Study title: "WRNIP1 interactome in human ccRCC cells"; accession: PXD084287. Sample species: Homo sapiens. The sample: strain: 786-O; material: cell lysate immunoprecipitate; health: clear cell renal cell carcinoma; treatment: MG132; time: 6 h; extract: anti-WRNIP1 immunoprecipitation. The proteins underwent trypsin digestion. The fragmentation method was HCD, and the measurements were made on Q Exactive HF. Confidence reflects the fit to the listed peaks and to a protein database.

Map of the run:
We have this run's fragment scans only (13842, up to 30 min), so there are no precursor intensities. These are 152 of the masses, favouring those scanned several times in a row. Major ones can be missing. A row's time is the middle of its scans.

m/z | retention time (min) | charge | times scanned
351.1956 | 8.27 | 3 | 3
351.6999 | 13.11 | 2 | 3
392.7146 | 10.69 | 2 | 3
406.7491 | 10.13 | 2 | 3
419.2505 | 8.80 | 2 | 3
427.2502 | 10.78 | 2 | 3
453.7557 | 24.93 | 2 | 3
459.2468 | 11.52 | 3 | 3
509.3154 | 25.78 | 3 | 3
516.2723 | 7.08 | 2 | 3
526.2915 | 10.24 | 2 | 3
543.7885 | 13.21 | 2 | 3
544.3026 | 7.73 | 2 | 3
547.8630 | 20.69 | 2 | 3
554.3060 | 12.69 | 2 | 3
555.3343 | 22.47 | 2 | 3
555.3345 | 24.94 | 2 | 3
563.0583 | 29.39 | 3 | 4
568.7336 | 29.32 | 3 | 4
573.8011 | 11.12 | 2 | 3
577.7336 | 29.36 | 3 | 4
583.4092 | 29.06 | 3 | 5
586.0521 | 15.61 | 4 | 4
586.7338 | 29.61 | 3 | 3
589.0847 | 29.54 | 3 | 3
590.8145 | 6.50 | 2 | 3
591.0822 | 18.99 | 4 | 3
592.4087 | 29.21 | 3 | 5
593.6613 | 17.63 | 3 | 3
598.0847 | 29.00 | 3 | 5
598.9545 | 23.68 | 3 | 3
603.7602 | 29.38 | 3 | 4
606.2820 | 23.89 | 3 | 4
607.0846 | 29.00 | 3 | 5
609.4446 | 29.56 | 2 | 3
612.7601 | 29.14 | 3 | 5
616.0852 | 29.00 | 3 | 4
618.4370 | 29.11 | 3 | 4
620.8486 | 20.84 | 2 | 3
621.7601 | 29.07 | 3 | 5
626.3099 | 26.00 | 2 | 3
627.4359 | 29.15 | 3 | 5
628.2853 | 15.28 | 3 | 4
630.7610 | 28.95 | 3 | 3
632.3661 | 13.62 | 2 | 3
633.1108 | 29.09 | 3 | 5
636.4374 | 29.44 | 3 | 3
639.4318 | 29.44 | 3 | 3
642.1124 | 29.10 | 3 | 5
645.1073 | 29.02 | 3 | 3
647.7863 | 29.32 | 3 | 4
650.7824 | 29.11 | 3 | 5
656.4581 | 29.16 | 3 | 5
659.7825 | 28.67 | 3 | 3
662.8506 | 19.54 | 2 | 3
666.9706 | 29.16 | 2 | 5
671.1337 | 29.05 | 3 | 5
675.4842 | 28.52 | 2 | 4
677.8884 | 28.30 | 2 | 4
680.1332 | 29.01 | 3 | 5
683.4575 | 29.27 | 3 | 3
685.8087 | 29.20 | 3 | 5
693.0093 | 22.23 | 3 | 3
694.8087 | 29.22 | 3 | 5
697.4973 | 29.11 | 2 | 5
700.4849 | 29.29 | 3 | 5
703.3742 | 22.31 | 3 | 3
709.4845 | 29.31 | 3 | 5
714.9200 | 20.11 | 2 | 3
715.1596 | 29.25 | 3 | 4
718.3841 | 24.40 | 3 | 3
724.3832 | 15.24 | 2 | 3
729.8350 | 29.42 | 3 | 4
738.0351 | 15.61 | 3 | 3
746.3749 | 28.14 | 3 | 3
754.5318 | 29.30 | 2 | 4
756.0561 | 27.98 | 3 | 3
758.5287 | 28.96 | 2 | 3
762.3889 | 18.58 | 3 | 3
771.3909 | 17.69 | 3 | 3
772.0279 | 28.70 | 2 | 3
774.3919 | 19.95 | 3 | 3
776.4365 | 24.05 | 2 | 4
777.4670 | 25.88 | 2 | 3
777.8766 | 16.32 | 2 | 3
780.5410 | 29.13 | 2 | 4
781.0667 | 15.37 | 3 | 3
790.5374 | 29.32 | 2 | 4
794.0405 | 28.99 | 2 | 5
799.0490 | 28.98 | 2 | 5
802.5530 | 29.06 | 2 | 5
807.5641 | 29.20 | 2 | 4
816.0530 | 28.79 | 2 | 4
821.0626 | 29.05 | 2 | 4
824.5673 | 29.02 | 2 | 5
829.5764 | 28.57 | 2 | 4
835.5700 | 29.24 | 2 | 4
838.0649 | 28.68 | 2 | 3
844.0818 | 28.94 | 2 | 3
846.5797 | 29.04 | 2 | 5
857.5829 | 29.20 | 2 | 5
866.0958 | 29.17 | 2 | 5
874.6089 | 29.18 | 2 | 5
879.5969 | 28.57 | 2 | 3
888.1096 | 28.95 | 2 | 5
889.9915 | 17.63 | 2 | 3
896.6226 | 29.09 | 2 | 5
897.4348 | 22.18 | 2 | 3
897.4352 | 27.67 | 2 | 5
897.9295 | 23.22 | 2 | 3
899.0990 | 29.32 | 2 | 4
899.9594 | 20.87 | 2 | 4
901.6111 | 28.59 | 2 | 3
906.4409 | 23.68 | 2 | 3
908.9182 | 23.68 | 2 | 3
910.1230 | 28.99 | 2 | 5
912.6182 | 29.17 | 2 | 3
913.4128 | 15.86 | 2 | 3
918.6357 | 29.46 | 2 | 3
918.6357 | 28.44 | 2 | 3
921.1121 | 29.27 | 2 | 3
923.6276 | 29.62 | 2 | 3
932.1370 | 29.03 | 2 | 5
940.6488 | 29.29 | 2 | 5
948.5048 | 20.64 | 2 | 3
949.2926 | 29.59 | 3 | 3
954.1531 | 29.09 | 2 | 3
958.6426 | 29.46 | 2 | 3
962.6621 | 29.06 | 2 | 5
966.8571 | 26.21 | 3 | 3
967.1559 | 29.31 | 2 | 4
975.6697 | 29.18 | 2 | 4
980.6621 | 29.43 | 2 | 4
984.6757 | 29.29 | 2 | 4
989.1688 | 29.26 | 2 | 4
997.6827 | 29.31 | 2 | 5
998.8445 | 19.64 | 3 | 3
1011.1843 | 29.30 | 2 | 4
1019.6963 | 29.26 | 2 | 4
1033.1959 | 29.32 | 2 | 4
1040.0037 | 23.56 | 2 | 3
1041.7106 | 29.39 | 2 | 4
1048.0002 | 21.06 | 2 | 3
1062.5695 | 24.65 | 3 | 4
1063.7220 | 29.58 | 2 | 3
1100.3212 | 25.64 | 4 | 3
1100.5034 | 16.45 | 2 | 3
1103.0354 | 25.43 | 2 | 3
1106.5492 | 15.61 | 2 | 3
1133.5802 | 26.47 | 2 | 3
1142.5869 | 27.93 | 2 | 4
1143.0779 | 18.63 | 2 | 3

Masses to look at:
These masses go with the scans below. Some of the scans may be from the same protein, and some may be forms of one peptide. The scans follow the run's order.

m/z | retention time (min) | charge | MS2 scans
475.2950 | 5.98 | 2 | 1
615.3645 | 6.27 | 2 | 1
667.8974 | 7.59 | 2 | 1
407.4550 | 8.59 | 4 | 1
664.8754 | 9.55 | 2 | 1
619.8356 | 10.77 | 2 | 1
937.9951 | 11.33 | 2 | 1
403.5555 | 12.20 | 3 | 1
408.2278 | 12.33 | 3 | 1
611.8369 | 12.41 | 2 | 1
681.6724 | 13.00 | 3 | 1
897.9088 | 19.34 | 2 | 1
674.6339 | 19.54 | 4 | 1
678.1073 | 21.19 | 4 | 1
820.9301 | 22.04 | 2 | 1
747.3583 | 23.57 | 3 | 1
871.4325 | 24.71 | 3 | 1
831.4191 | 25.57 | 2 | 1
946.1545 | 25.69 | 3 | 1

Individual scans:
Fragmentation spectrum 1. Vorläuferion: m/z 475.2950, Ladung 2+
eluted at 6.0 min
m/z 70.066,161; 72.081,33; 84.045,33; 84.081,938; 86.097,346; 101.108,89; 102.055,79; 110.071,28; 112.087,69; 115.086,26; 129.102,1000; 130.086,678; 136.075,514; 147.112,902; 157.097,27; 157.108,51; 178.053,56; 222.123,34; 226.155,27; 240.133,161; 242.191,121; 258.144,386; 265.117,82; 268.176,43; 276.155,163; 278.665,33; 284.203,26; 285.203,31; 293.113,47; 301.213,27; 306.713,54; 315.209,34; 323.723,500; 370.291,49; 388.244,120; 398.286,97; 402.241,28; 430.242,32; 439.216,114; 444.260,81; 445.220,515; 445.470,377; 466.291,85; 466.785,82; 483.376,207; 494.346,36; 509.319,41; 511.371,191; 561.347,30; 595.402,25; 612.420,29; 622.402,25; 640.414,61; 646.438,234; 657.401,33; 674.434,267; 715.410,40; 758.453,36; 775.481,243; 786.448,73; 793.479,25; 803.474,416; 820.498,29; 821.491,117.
Ranking:
- RKLIYEK (99%)
Marked peaks:
- 84.045: imm(E-18)
- 84.081: imm(K-17)
- 86.097: imm(L/I)
- 101.108: imm(K)
- 102.055: imm(E)
- 112.087: imm(R-17)
- 129.102: y1-18
- 130.086: y1-17
- 136.075: imm(Y)
- 147.112: y1
- 258.144: y2-18
- 265.117: internal YE-28
- 268.176: b2-17
- 276.155: y2
- 285.203: b2
- 293.113: internal YE
- 370.291: a3
- 398.286: b3
- 402.241: b6^2+
- 439.216: y3
- 466.291: precursor-18^2+
- 466.785: precursor-17^2+
- 483.376: a4
- 494.346: b4-17
- 511.371: b4
- 646.438: a5
- 657.401: b5-17
- 674.434: b5
- 775.481: a6
- 786.448: b6-17
- 793.479: y6
- 803.474: b6

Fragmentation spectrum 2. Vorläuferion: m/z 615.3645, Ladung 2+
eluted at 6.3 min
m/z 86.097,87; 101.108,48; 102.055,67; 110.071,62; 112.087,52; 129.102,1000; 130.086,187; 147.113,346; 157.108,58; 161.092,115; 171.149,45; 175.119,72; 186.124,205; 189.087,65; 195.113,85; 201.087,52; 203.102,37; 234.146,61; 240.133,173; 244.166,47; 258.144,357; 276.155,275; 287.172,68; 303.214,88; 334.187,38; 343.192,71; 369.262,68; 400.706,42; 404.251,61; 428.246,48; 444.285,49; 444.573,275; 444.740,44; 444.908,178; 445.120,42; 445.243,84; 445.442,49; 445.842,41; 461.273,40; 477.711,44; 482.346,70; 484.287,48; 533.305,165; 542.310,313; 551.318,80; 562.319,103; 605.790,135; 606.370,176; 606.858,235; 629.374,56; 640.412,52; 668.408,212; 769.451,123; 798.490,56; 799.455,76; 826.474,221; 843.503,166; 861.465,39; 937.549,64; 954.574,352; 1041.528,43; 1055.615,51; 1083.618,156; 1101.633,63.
Ranking:
- RVLLGETGKEK (99%)
Marked peaks:
- 86.097: imm(L/I)
- 101.108: imm(K)
- 102.055: imm(E)
- 112.087: imm(R-17)
- 129.102: y1-18
- 130.086: y1-17
- 147.113: y1
- 186.124: internal GK
- 258.144: y2-18
- 276.155: y2
- 287.172: internal TGK
- 369.262: b3
- 404.251: y3
- 461.273: y4
- 482.346: b4
- 533.305: b10-18^2+
- 542.310: b10^2+
- 562.319: y5
- 606.858: precursor-17^2+
- 640.412: a6
- 668.408: b6
- 769.451: b7
- 826.474: b8
- 861.465: y8
- 937.549: b9-17
- 954.574: b9
- 1055.615: y10-18
- 1083.618: b10

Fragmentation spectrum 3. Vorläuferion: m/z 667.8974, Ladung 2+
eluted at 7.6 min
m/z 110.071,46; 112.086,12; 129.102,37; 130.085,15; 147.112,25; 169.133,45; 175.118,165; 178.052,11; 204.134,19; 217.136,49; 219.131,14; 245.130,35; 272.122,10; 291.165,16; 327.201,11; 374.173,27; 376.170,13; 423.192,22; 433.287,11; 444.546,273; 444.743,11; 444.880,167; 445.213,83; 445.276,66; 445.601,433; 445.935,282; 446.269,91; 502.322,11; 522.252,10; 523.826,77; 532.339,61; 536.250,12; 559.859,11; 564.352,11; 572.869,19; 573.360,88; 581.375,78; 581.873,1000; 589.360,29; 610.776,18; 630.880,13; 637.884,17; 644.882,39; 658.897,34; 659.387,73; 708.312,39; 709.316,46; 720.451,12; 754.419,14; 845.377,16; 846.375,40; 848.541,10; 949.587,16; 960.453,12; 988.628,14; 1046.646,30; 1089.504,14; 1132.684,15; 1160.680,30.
Ranking:
- GDVPTKRPPVLR (90%)
Marked peaks:
- 112.086: imm(R-17)
- 175.118: y1
- 272.122: b3
- 327.201: internal PTK
- 433.287: y7^2+
- 523.826: y9-17^2+
- 532.339: y9^2+
- 564.352: y5-17
- 572.869: y10-18^2+
- 573.360: y10-17^2+
- 581.375: y5
- 581.873: y10^2+
- 658.897: precursor-18^2+
- 659.387: precursor-17^2+
- 720.451: y6-17
- 754.419: b7
- 848.541: y7-17
- 949.587: y8-17
- 1046.646: y9-17
- 1132.684: a11
- 1160.680: b11
Apparently also in the isolation window: LMELHGEGSSSGK [z=2] - y1 147.112, y2 204.134, b2 245.130, y3 291.165, b3 374.173, y6 522.252, y8 708.312, y9 845.377

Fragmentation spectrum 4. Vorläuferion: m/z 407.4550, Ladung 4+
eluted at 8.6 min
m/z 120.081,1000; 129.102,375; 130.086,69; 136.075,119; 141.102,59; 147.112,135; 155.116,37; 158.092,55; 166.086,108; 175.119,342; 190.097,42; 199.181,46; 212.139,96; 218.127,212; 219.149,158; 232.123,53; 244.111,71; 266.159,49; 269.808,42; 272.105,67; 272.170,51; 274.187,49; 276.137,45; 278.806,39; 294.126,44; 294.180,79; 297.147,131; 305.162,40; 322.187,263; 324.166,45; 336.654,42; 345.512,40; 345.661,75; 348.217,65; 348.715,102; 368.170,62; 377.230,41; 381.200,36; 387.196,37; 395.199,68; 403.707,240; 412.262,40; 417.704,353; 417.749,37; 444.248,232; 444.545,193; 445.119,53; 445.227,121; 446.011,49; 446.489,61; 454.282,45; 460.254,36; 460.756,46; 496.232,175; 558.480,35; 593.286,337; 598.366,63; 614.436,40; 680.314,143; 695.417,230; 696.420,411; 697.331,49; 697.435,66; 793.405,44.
Ranking:
- HKNMSVHLSPC[Propionamide]FR (90%)
Marked peaks:
- 120.081: imm(F)
- 158.092: y1-17
- 175.119: y1
- 244.111: internal PC[Propionamide]-28
- 266.159: b2
- 272.105: internal PC[Propionamide]
- 278.806: b7^3+
- 297.147: y4^2+
- 305.162: y2-17
- 322.187: y2
- 324.166: internal SVH
- 345.512: b9^3+
- 417.704: b7^2+
- 496.232: y3
- 593.286: y4
- 680.314: y5
- 793.405: y6

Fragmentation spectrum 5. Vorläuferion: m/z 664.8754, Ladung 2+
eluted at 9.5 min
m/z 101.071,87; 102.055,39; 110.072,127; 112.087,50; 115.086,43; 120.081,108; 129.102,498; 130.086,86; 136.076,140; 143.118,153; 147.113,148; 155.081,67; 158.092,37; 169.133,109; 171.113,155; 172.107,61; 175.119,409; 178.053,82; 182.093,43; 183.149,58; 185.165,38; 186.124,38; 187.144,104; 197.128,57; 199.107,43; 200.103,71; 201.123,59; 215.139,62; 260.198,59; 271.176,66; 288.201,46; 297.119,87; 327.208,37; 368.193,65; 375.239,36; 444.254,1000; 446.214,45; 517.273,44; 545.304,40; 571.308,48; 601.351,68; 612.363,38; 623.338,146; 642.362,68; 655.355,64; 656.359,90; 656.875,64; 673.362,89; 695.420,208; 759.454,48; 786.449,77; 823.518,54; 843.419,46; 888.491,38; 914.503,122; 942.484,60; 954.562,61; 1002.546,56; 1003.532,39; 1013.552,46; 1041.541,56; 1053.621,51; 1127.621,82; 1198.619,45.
Ranking:
- IGRNEC[Propionamide]VVVIR (75%)
- anything else (25%)
Marked peaks:
- 102.055: imm(E)
- 112.087: imm(R-17)
- 143.118: a2
- 158.092: y1-17
- 171.113: b2
- 175.119: y1
- 271.176: y2-17
- 288.201: y2
- 327.208: b3
- 571.308: y9-17^2+
- 656.359: precursor-17^2+
- 759.454: y6
- 843.419: b7
- 888.491: y7
- 942.484: b8
- 1002.546: y8
- 1013.552: a9
- 1041.541: b9
- 1198.619: y10-17

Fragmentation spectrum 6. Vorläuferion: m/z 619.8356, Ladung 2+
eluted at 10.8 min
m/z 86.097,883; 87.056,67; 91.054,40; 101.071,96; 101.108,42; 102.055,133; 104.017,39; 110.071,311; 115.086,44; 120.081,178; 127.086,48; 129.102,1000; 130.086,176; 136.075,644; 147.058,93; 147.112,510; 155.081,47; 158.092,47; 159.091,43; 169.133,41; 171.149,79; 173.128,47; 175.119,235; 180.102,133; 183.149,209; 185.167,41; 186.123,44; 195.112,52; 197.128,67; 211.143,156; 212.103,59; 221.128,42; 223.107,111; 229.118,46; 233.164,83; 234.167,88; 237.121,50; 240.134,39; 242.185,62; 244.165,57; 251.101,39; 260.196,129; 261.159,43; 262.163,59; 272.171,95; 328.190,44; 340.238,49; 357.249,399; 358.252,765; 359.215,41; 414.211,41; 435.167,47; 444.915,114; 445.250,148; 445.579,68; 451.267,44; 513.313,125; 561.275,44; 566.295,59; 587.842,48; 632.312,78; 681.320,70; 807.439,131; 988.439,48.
Ranking:
- KM[Oxidation]GVPYC[Propionamide]IIK (35%)
- anything else (65%)
Marked peaks:
- 86.097: imm(L/I)
- 101.108: a1
- 129.102: y1-18
- 130.086: y1-17
- 136.075: imm(Y)
- 147.112: y1
- 242.185: y2-18
- 260.196: y2
- 414.211: b4-18
- 435.167: internal PYC[Propionamide]
- 445.250: y7-17^2+
- 807.439: y6

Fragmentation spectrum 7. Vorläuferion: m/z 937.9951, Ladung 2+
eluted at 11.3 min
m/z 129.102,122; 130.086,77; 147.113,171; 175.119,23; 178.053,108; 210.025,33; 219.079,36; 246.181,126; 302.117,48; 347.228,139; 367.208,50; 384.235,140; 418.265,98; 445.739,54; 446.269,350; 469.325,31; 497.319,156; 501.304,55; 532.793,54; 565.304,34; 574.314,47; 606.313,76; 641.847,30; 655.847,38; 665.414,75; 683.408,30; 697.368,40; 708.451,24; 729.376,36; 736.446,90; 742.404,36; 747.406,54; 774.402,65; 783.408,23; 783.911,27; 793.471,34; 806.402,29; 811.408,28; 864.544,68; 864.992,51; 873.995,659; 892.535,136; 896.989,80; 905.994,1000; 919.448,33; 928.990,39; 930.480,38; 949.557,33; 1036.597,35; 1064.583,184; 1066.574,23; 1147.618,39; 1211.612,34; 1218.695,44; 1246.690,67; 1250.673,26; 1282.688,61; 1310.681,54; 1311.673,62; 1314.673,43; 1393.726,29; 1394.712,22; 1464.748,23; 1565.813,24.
Ranking:
- LNRLPAAGVGDM[Oxidation]VM[Oxidation]ATVK (99%)
Marked peaks:
- 129.102: y1-18
- 130.086: y1-17
- 147.113: y1
- 246.181: y2
- 347.228: y3
- 367.208: b3-17
- 384.235: b3
- 418.265: y4
- 469.325: a4
- 497.319: b4
- 501.304: y5-64
- 532.793: b11^2+
- 565.304: y5
- 606.313: b12^2+
- 655.847: b13^2+
- 665.414: b6
- 708.451: a7
- 736.446: b7
- 747.406: y7-64
- 793.471: b8
- 806.402: b16-18^2+
- 811.408: y7
- 864.544: a9
- 892.535: b9
- 905.994: precursor-64^2+
- 919.448: y9-64
- 928.990: precursor-18^2+
- 949.557: b10
- 1064.583: b11
- 1147.618: b12-64
- 1211.612: b12
- 1246.690: b13-64
- 1282.688: a13
- 1310.681: b13
- 1314.673: y14-64
- 1393.726: b14-64
- 1565.813: b16-64

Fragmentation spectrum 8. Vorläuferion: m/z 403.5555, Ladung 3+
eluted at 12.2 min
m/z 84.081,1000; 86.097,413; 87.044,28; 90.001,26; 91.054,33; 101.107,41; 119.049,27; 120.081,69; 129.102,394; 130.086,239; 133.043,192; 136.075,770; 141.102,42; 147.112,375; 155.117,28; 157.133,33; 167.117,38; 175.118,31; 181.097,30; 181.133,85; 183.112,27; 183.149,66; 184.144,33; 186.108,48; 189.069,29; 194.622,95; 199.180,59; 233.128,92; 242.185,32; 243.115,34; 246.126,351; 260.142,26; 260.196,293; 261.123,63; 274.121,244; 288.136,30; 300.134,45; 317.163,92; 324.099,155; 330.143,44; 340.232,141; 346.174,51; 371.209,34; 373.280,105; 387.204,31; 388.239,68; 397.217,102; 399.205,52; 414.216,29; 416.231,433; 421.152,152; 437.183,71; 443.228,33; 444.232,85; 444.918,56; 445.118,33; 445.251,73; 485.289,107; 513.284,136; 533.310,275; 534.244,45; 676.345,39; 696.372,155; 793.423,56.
Ranking:
- KMGVPYC[Carbamidomethyl]IIK (99%)
Marked peaks:
- 84.081: imm(K-17)
- 86.097: imm(L/I)
- 101.107: a1
- 129.102: y1-18
- 130.086: y1-17
- 133.043: imm(C(cam))
- 136.075: imm(Y)
- 147.112: y1
- 189.069: internal MG
- 233.128: internal PY-28
- 242.185: y2-18
- 243.115: b2-17
- 246.126: internal C[Carbamidomethyl]I-28
- 260.142: b2
- 260.196: y2
- 261.123: internal PY
- 274.121: internal C[Carbamidomethyl]I
- 288.136: internal MGV
- 300.134: b3-17
- 317.163: b3
- 324.099: internal YC[Carbamidomethyl]
- 373.280: y3
- 387.204: internal C[Carbamidomethyl]II
- 388.239: a4
- 397.217: y6^2+
- 399.205: b4-17
- 416.231: b4
- 421.152: internal PYC[Carbamidomethyl]
- 437.183: internal YC[Carbamidomethyl]I
- 485.289: a5
- 513.284: b5
- 533.310: y4
- 676.345: b6
- 696.372: y5
- 793.423: y6

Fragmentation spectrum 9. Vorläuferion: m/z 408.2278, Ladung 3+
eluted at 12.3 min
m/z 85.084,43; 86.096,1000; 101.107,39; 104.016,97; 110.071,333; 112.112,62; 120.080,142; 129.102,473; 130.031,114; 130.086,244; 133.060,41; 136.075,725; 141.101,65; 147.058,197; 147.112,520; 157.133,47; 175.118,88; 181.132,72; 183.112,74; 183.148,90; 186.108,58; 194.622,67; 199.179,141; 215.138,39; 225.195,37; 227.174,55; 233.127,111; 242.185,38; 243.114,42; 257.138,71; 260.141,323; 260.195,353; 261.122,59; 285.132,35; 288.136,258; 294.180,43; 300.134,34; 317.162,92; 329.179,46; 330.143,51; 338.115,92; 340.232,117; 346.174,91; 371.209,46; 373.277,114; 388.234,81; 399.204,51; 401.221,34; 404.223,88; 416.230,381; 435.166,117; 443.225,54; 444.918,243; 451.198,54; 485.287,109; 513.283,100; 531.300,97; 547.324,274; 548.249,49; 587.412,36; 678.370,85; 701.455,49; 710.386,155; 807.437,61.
Relative to scan 8, the neutral mass is about 14.02 Da heavier. Shared peaks include scan 8's b2, b3, b4, b5, y1, y2 and y3. Shifted by that mass, divided by the ion's charge: scan 8's y4 to 547.324, y5 to 710.386, y6 to 807.437, y6^2+ to 404.223.
Ranking:
- KMGVPYC[Propionamide]IIK (90%)
Marked peaks:
- 86.096: imm(L/I)
- 101.107: a1
- 129.102: y1-18
- 130.086: y1-17
- 136.075: imm(Y)
- 147.112: y1
- 199.179: internal II-28
- 227.174: internal II
- 233.127: internal PY-28
- 242.185: y2-18
- 243.114: b2-17
- 260.141: b2
- 260.195: y2
- 261.122: internal PY
- 288.136: internal C[Propionamide]I
- 300.134: b3-17
- 317.162: b3
- 338.115: internal YC[Propionamide]
- 373.277: y3
- 388.234: a4
- 399.204: b4-17
- 401.221: internal C[Propionamide]II
- 404.223: y6^2+
- 416.230: b4
- 435.166: internal PYC[Propionamide]
- 451.198: internal YC[Propionamide]I
- 485.287: a5
- 513.283: b5
- 547.324: y4
- 548.249: internal PYC[Propionamide]I
- 710.386: y5
- 807.437: y6

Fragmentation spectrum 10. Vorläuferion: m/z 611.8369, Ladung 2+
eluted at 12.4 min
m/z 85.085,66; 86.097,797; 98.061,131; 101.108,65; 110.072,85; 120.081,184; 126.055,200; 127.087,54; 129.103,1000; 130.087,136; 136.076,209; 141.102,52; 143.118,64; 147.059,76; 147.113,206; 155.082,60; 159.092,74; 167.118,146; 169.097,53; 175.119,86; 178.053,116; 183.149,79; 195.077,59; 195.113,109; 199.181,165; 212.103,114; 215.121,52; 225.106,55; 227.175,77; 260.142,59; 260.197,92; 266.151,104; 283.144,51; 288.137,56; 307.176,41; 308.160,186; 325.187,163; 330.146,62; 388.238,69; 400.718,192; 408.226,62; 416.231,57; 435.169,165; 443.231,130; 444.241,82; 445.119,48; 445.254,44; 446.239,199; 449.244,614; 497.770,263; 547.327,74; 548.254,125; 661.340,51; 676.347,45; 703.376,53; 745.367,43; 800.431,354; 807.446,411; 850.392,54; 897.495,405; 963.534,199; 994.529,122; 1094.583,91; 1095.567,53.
The same neutral mass as scan 9, at another charge and at about the same time. Recurring here: that scan's b2, b4, y1, y2, y4 and y6.
Ranking:
- KMGVPYC[Propionamide]IIK (90%)
Marked peaks:
- 86.097: imm(L/I)
- 101.108: a1
- 129.103: y1-18
- 130.087: y1-17
- 136.076: imm(Y)
- 147.113: y1
- 260.142: b2
- 260.197: y2
- 288.137: internal MGV
- 388.238: a4
- 416.231: b4
- 435.169: internal PYC[Propionamide]
- 547.327: y4
- 548.254: internal PYC[Propionamide]I
- 661.340: internal PYC[Propionamide]II
- 676.347: b6
- 807.446: y6
- 850.392: b7
- 963.534: y8
- 1094.583: y9

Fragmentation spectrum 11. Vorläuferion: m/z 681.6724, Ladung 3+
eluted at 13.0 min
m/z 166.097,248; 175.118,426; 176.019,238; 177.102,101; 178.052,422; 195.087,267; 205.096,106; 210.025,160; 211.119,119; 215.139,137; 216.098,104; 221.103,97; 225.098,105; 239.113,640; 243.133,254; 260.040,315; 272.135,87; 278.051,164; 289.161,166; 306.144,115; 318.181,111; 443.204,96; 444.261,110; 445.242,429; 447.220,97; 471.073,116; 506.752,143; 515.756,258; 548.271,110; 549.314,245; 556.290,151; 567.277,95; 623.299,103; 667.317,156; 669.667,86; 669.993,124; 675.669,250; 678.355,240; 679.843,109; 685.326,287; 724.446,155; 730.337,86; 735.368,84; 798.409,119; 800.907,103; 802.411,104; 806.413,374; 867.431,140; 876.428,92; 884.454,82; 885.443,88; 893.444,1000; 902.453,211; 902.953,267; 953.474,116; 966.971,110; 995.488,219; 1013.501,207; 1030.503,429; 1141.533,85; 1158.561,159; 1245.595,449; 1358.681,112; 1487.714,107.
Ranking:
- HTGFLEISQHSQEFINR (99%)
Marked peaks:
- 175.118: y1
- 177.102: internal GF-28
- 205.096: internal GF
- 211.119: a2
- 215.139: internal LE-28
- 216.098: internal SQ
- 221.103: b2-18
- 225.098: internal HS
- 239.113: b2
- 243.133: internal LE
- 272.135: y2-17
- 289.161: y2
- 306.144: internal TGF
- 318.181: internal GFL
- 443.204: b4
- 447.220: internal GFLE
- 506.752: y8-18^2+
- 515.756: y8^2+
- 549.314: y4
- 556.290: b5
- 623.299: y10^2+
- 667.317: b6-18
- 675.669: precursor-18^3+
- 678.355: y5
- 679.843: y11^2+
- 685.326: b6
- 798.409: b7
- 800.907: y13^2+
- 806.413: y6
- 867.431: b8-18
- 885.443: b8
- 893.444: y7
- 902.953: y15^2+
- 953.474: y16^2+
- 995.488: b9-18
- 1013.501: b9
- 1030.503: y8
- 1141.533: y9-17
- 1158.561: y9
- 1245.595: y10
- 1358.681: y11
- 1487.714: y12

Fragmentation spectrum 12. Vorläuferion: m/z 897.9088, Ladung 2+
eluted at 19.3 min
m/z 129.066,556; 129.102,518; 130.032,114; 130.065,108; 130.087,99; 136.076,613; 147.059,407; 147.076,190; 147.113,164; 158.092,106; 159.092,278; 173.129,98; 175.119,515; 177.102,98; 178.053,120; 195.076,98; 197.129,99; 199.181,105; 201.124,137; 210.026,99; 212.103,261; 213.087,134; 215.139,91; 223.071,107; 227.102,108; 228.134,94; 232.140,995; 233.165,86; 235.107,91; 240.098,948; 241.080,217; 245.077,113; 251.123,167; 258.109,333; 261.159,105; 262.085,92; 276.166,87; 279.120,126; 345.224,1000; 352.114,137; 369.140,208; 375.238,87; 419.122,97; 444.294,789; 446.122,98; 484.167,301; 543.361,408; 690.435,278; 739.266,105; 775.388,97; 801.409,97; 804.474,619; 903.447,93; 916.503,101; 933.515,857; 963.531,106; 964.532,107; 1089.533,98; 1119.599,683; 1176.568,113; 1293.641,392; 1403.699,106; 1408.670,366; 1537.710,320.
Ranking:
- EQEDC[Propionamide]WENFVVLGR (90%)
Marked peaks:
- 158.092: y1-17
- 159.092: imm(W)
- 175.119: y1
- 232.140: y2
- 240.098: b2-18
- 241.080: b2-17
- 245.077: internal ED
- 258.109: b2
- 345.224: y3
- 369.140: b3-18
- 419.122: internal EDC[Propionamide]
- 444.294: y4
- 484.167: b4-18
- 543.361: y5
- 690.435: y6
- 804.474: y7
- 933.515: y8
- 1119.599: y9
- 1293.641: y10
- 1408.670: y11
- 1537.710: y12

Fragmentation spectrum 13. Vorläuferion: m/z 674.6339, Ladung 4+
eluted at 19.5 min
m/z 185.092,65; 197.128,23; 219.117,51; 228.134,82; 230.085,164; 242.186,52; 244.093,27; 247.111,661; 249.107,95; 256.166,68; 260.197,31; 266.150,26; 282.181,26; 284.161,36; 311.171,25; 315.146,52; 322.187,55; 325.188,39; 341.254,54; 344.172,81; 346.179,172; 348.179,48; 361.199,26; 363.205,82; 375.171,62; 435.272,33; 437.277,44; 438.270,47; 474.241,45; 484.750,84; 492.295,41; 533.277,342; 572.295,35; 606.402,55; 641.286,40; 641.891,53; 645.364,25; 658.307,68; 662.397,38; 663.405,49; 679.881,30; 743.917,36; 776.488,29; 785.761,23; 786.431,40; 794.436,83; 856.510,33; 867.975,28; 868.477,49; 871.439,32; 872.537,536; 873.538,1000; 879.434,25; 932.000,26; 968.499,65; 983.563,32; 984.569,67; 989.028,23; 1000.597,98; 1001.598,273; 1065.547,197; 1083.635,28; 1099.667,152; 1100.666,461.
Ranking:
- LKVPPAINQFTQALDRQ[Deamidated]TATQLLK (40%)
- LKVPPAINQFTQALDRQTATQ[Deamidated]LLK (35%)
- LKVPPAINQFTQ[Deamidated]ALDRQTATQLLK (10%)
- anything else (15%)
Marked peaks, assuming the first:
- 242.186: b2
- 260.197: y2
- 341.254: b3
- 606.402: b6
- 679.881: y12^2+
- 743.917: y13^2+
- 785.761: y21^3+
- 794.436: y14^2+
- 867.975: y15^2+
- 868.477: y15^2+ M+1
- 932.000: y16^2+
- 989.028: y17^2+

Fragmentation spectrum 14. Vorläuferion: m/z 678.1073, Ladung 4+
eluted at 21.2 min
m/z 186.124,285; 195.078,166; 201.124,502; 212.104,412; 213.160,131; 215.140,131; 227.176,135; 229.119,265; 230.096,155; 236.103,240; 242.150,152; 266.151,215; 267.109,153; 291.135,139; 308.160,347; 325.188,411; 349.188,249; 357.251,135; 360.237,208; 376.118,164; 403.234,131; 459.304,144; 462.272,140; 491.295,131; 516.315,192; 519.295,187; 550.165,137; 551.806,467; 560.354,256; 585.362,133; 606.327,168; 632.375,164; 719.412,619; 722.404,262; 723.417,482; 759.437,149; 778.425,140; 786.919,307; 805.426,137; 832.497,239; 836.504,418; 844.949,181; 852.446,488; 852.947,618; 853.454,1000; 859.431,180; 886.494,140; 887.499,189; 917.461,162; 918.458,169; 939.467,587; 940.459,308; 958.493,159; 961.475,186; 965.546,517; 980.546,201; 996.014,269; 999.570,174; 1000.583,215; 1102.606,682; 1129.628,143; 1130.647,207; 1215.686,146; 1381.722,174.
Ranking:
- SLGKYGIIC[Carbamidomethyl]ME[Methyl]DLIHEIYTVGKR (70%)
- SLGKYGIIC[Carbamidomethyl]MED[Methyl]LIHEIYTVGKR (10%)
- anything else (20%)
Marked peaks, assuming the first:
- 201.124: b2
- 266.151: b5-18^2+
- 349.188: internal GKY
- 360.237: y3
- 459.304: y4
- 462.272: internal LGKY
- 550.165: internal C[Carbamidomethyl]ME[Methyl]D
- 551.806: y9^2+
- 560.354: y5
- 606.327: b6
- 719.412: b7
- 722.404: y12^2+
- 723.417: y6
- 832.497: b8
- 836.504: y7
- 939.467: y15^2+
- 965.546: y8
- 996.014: y16^2+
- 1102.606: y9
- 1215.686: y10

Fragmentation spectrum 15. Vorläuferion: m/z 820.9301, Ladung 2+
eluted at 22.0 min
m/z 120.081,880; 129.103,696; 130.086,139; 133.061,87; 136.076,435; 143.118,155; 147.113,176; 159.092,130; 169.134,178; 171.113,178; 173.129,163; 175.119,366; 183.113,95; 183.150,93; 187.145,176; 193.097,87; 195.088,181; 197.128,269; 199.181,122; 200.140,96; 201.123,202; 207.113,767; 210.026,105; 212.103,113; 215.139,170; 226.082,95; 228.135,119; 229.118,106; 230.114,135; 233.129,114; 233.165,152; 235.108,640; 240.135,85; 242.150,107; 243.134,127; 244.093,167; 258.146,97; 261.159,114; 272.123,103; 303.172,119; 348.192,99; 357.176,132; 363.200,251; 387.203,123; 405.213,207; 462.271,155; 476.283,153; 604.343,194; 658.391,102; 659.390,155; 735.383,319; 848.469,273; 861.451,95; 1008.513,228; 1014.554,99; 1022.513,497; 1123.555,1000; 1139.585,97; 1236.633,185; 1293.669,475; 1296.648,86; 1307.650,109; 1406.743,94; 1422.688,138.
Ranking:
- SFLGLTC[Propionamide]LMQISTR (90%)
Marked peaks:
- 120.081: imm(F)
- 143.118: internal LG-28
- 171.113: internal LG
- 173.129: internal IS-28
- 175.119: y1
- 183.113: internal IS-18
- 187.145: internal LT-28
- 197.128: internal LT-18
- 201.123: internal IS
- 207.113: a2
- 215.139: internal LT
- 233.165: internal FL-28
- 235.108: b2
- 242.150: internal QI
- 261.159: internal FL
- 348.192: b3
- 363.200: y3
- 387.203: b4-18
- 405.213: b4
- 476.283: y4
- 604.343: y5
- 735.383: y6
- 848.469: y7
- 1022.513: y8
- 1123.555: y9
- 1236.633: y10
- 1293.669: y11
- 1406.743: y12

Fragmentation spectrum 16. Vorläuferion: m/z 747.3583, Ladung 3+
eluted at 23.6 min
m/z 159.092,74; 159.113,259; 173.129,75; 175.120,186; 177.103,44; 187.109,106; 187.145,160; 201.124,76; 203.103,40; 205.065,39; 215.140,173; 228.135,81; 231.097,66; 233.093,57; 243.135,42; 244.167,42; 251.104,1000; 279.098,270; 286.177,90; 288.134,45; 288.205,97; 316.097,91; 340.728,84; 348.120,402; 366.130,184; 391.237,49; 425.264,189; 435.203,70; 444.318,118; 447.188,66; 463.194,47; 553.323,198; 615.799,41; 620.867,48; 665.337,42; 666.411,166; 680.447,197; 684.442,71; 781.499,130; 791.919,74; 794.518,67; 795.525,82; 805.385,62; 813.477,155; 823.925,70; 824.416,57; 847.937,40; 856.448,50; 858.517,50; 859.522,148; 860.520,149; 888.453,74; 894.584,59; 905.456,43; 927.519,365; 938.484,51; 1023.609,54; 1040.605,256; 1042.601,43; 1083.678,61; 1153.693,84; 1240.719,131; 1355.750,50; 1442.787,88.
Ranking:
- DYSVEGM[Oxidation]SDSLLNFLQHLR (99%)
Marked peaks:
- 159.113: internal SV-28
- 173.129: internal SL-28
- 175.120: y1
- 187.109: internal SV
- 201.124: internal SL
- 205.065: internal GM[Oxidation]
- 228.135: internal LN
- 251.104: a2
- 279.098: b2
- 288.205: y2
- 348.120: b3-18
- 366.130: b3
- 425.264: y3
- 447.188: b4-18
- 553.323: y4
- 620.867: y10^2+
- 666.411: y5
- 791.919: y14-64^2+
- 813.477: y6
- 823.925: y14^2+
- 856.448: y15-64^2+
- 888.453: y15^2+
- 927.519: y7
- 1040.605: y8
- 1153.693: y9
- 1240.719: y10
- 1355.750: y11
- 1442.787: y12

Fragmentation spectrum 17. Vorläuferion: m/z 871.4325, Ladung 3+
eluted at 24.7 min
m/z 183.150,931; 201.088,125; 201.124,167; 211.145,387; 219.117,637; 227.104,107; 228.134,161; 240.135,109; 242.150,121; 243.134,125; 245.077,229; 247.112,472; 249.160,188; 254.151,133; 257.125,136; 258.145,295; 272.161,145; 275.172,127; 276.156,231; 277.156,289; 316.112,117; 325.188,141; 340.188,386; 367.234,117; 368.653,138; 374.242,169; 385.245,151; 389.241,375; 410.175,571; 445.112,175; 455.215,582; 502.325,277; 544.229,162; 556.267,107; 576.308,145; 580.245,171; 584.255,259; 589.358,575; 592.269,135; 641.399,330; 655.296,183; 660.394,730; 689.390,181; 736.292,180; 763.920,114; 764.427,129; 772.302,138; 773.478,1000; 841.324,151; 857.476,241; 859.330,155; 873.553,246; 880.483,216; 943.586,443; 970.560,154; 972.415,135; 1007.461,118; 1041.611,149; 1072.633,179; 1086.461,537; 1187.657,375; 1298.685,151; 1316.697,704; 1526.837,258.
Ranking:
- M[Oxidation]VYSTC[Propionamide]SLNPIEDEAVIASLLEK (75%)
- anything else (25%)
Marked peaks:
- 183.150: internal PI-28
- 201.088: internal EA
- 201.124: internal SL
- 211.145: internal PI
- 219.117: a2
- 228.134: internal LN
- 243.134: internal IE
- 245.077: internal ED
- 247.112: b2
- 254.151: internal IAS-18
- 258.145: y2-18
- 272.161: internal IAS
- 276.156: y2
- 316.112: internal DEA
- 325.188: internal LNP
- 340.188: internal PIE
- 385.245: internal IASL
- 389.241: y3
- 410.175: b3
- 455.215: internal PIED
- 502.325: y4
- 580.245: b5-18
- 584.255: internal PIEDE
- 589.358: y5
- 655.296: internal PIEDEA
- 660.394: y6
- 763.920: y14^2+
- 764.427: y14^2+ M+1
- 772.302: b6
- 773.478: y7
- 841.324: b7-18
- 859.330: b7
- 943.586: y9
- 972.415: b8
- 1072.633: y10
- 1086.461: b9
- 1187.657: y11
- 1298.685: y12-18
- 1316.697: y12
- 1526.837: y14

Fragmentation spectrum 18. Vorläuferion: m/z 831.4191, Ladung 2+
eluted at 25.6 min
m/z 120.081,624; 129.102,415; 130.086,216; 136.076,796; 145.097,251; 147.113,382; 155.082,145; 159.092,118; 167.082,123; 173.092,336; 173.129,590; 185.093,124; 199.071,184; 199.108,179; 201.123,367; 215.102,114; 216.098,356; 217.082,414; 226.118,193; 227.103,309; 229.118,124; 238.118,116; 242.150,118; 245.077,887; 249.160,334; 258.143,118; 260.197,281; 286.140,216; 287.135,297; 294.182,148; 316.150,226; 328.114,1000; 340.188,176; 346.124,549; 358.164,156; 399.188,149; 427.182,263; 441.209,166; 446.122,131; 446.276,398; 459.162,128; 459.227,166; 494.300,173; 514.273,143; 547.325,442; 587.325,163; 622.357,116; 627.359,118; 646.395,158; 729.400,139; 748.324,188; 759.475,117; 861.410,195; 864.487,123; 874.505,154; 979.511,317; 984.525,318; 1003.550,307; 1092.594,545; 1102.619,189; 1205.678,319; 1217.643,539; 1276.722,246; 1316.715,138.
Ranking:
- N[Deamidated]ETVDVEDIVTWLK (98%)
Marked peaks:
- 129.102: y1-18
- 130.086: y1-17
- 147.113: y1
- 159.092: imm(W)
- 217.082: a2
- 245.077: b2
- 260.197: y2
- 316.150: internal TVD
- 328.114: b3-18
- 346.124: b3
- 358.164: internal EDI
- 427.182: b4-18
- 446.276: y3
- 547.325: y4
- 646.395: y5
- 759.475: y6
- 874.505: y7
- 1003.550: y8
- 1102.619: y9
- 1217.643: y10
- 1316.715: y11

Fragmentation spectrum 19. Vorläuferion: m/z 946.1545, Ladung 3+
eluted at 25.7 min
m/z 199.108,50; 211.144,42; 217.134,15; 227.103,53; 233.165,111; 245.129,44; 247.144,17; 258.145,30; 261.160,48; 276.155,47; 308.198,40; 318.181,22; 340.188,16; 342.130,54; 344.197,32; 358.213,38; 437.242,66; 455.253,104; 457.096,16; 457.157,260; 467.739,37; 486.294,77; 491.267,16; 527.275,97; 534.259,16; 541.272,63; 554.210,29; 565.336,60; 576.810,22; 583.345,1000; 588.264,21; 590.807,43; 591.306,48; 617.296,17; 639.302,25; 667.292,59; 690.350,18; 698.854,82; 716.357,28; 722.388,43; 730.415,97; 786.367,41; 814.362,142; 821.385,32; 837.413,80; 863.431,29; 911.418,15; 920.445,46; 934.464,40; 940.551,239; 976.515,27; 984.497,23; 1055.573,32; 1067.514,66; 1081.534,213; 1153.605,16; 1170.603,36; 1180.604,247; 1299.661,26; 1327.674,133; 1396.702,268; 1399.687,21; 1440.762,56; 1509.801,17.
Ranking:
- LFGFKEDPFVFIPEDDPLFPPIEK (99%)
Marked peaks:
- 199.108: internal PE-28
- 211.144: internal IP
- 217.134: internal PF-28
- 227.103: internal PE
- 233.165: a2
- 245.129: internal PF
- 247.144: internal FV
- 258.145: y2-18
- 261.160: b2
- 276.155: y2
- 308.198: internal PPI
- 318.181: b3
- 340.188: internal IPE
- 342.130: internal EDP
- 344.197: internal PFV
- 358.213: internal FIP
- 437.242: internal PPIE
- 457.157: internal PEDD
- 467.739: b8^2+
- 486.294: y4
- 491.267: internal PFVF
- 541.272: b9^2+
- 554.210: internal PEDDP
- 565.336: y5-18
- 583.345: y5
- 590.807: b10^2+
- 591.306: b10^2+ M+1
- 667.292: internal PEDDPL
- 698.854: y12^2+
- 722.388: b6
- 730.415: y6
- 837.413: b7
- 934.464: b8
- 940.551: y8
- 1055.573: y9
- 1081.534: b9
- 1170.603: y10
- 1180.604: b10
- 1327.674: b11
- 1396.702: y12
- 1440.762: b12

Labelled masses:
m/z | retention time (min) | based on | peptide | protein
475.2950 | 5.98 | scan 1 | RKLIYEK | RPL7
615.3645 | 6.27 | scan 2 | RVLLGETGKEK | RPS11
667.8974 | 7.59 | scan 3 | GDVPTKRPPVLR | RPL7A
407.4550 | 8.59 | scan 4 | HKNMSVHLSPC[Propionamide]FR | RPS11
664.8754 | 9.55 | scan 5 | IGRNEC[Propionamide]VVVIR (uncertain) | EIF2S1, if the peptide is right
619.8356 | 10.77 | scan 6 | KM[Oxidation]GVPYC[Propionamide]IIK (only a guess) | RPL7A, if the peptide is right
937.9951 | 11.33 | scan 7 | LNRLPAAGVGDM[Oxidation]VM[Oxidation]ATVK | RPL23
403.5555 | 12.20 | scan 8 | KMGVPYC[Carbamidomethyl]IIK | RPL7A
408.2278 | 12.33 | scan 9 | KMGVPYC[Propionamide]IIK | RPL7A
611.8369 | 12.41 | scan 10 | KMGVPYC[Propionamide]IIK | RPL7A
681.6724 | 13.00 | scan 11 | HTGFLEISQHSQEFINR | TRMT10C
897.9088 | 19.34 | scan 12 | EQEDC[Propionamide]WENFVVLGR | ZCCHC3
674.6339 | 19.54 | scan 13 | LKVPPAINQFTQALDRQ[Deamidated]TATQLLK (site uncertain) | RPL7A
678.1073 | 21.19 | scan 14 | SLGKYGIIC[Carbamidomethyl]ME[Methyl]DLIHEIYTVGKR (uncertain) | RPL7, if the peptide is right
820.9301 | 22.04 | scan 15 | SFLGLTC[Propionamide]LMQISTR | EXOSC10
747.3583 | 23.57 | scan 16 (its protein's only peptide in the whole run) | DYSVEGM[Oxidation]SDSLLNFLQHLR | GTF2H4 (rests on one peptide)
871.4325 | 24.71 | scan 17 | M[Oxidation]VYSTC[Propionamide]SLNPIEDEAVIASLLEK (uncertain) | NSUN2, if the peptide is right
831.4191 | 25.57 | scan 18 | N[Deamidated]ETVDVEDIVTWLK | ZCCHC3
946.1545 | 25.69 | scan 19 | LFGFKEDPFVFIPEDDPLFPPIEK | NSUN2

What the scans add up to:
- Scans 2 and 4: 2 peptides of Small ribosomal subunit protein uS17 (RPS11, P62280). These scans cover residues 22-32 and 106-118 of its 158 residues.
- Scans 3, 8, 9, 10 and 13: 3 peptides of Large ribosomal subunit protein eL8 (RPL7A, P62424). These scans cover residues 74-97, 126-137 and 176-185 of its 266 residues. Scan 6 may belong here too.
- Scans 12 and 18: 2 peptides of Zinc finger CCHC domain-containing protein 3 (ZCCHC3, Q9NUD5). These scans cover residues 234-247 and 261-274 of its 403 residues.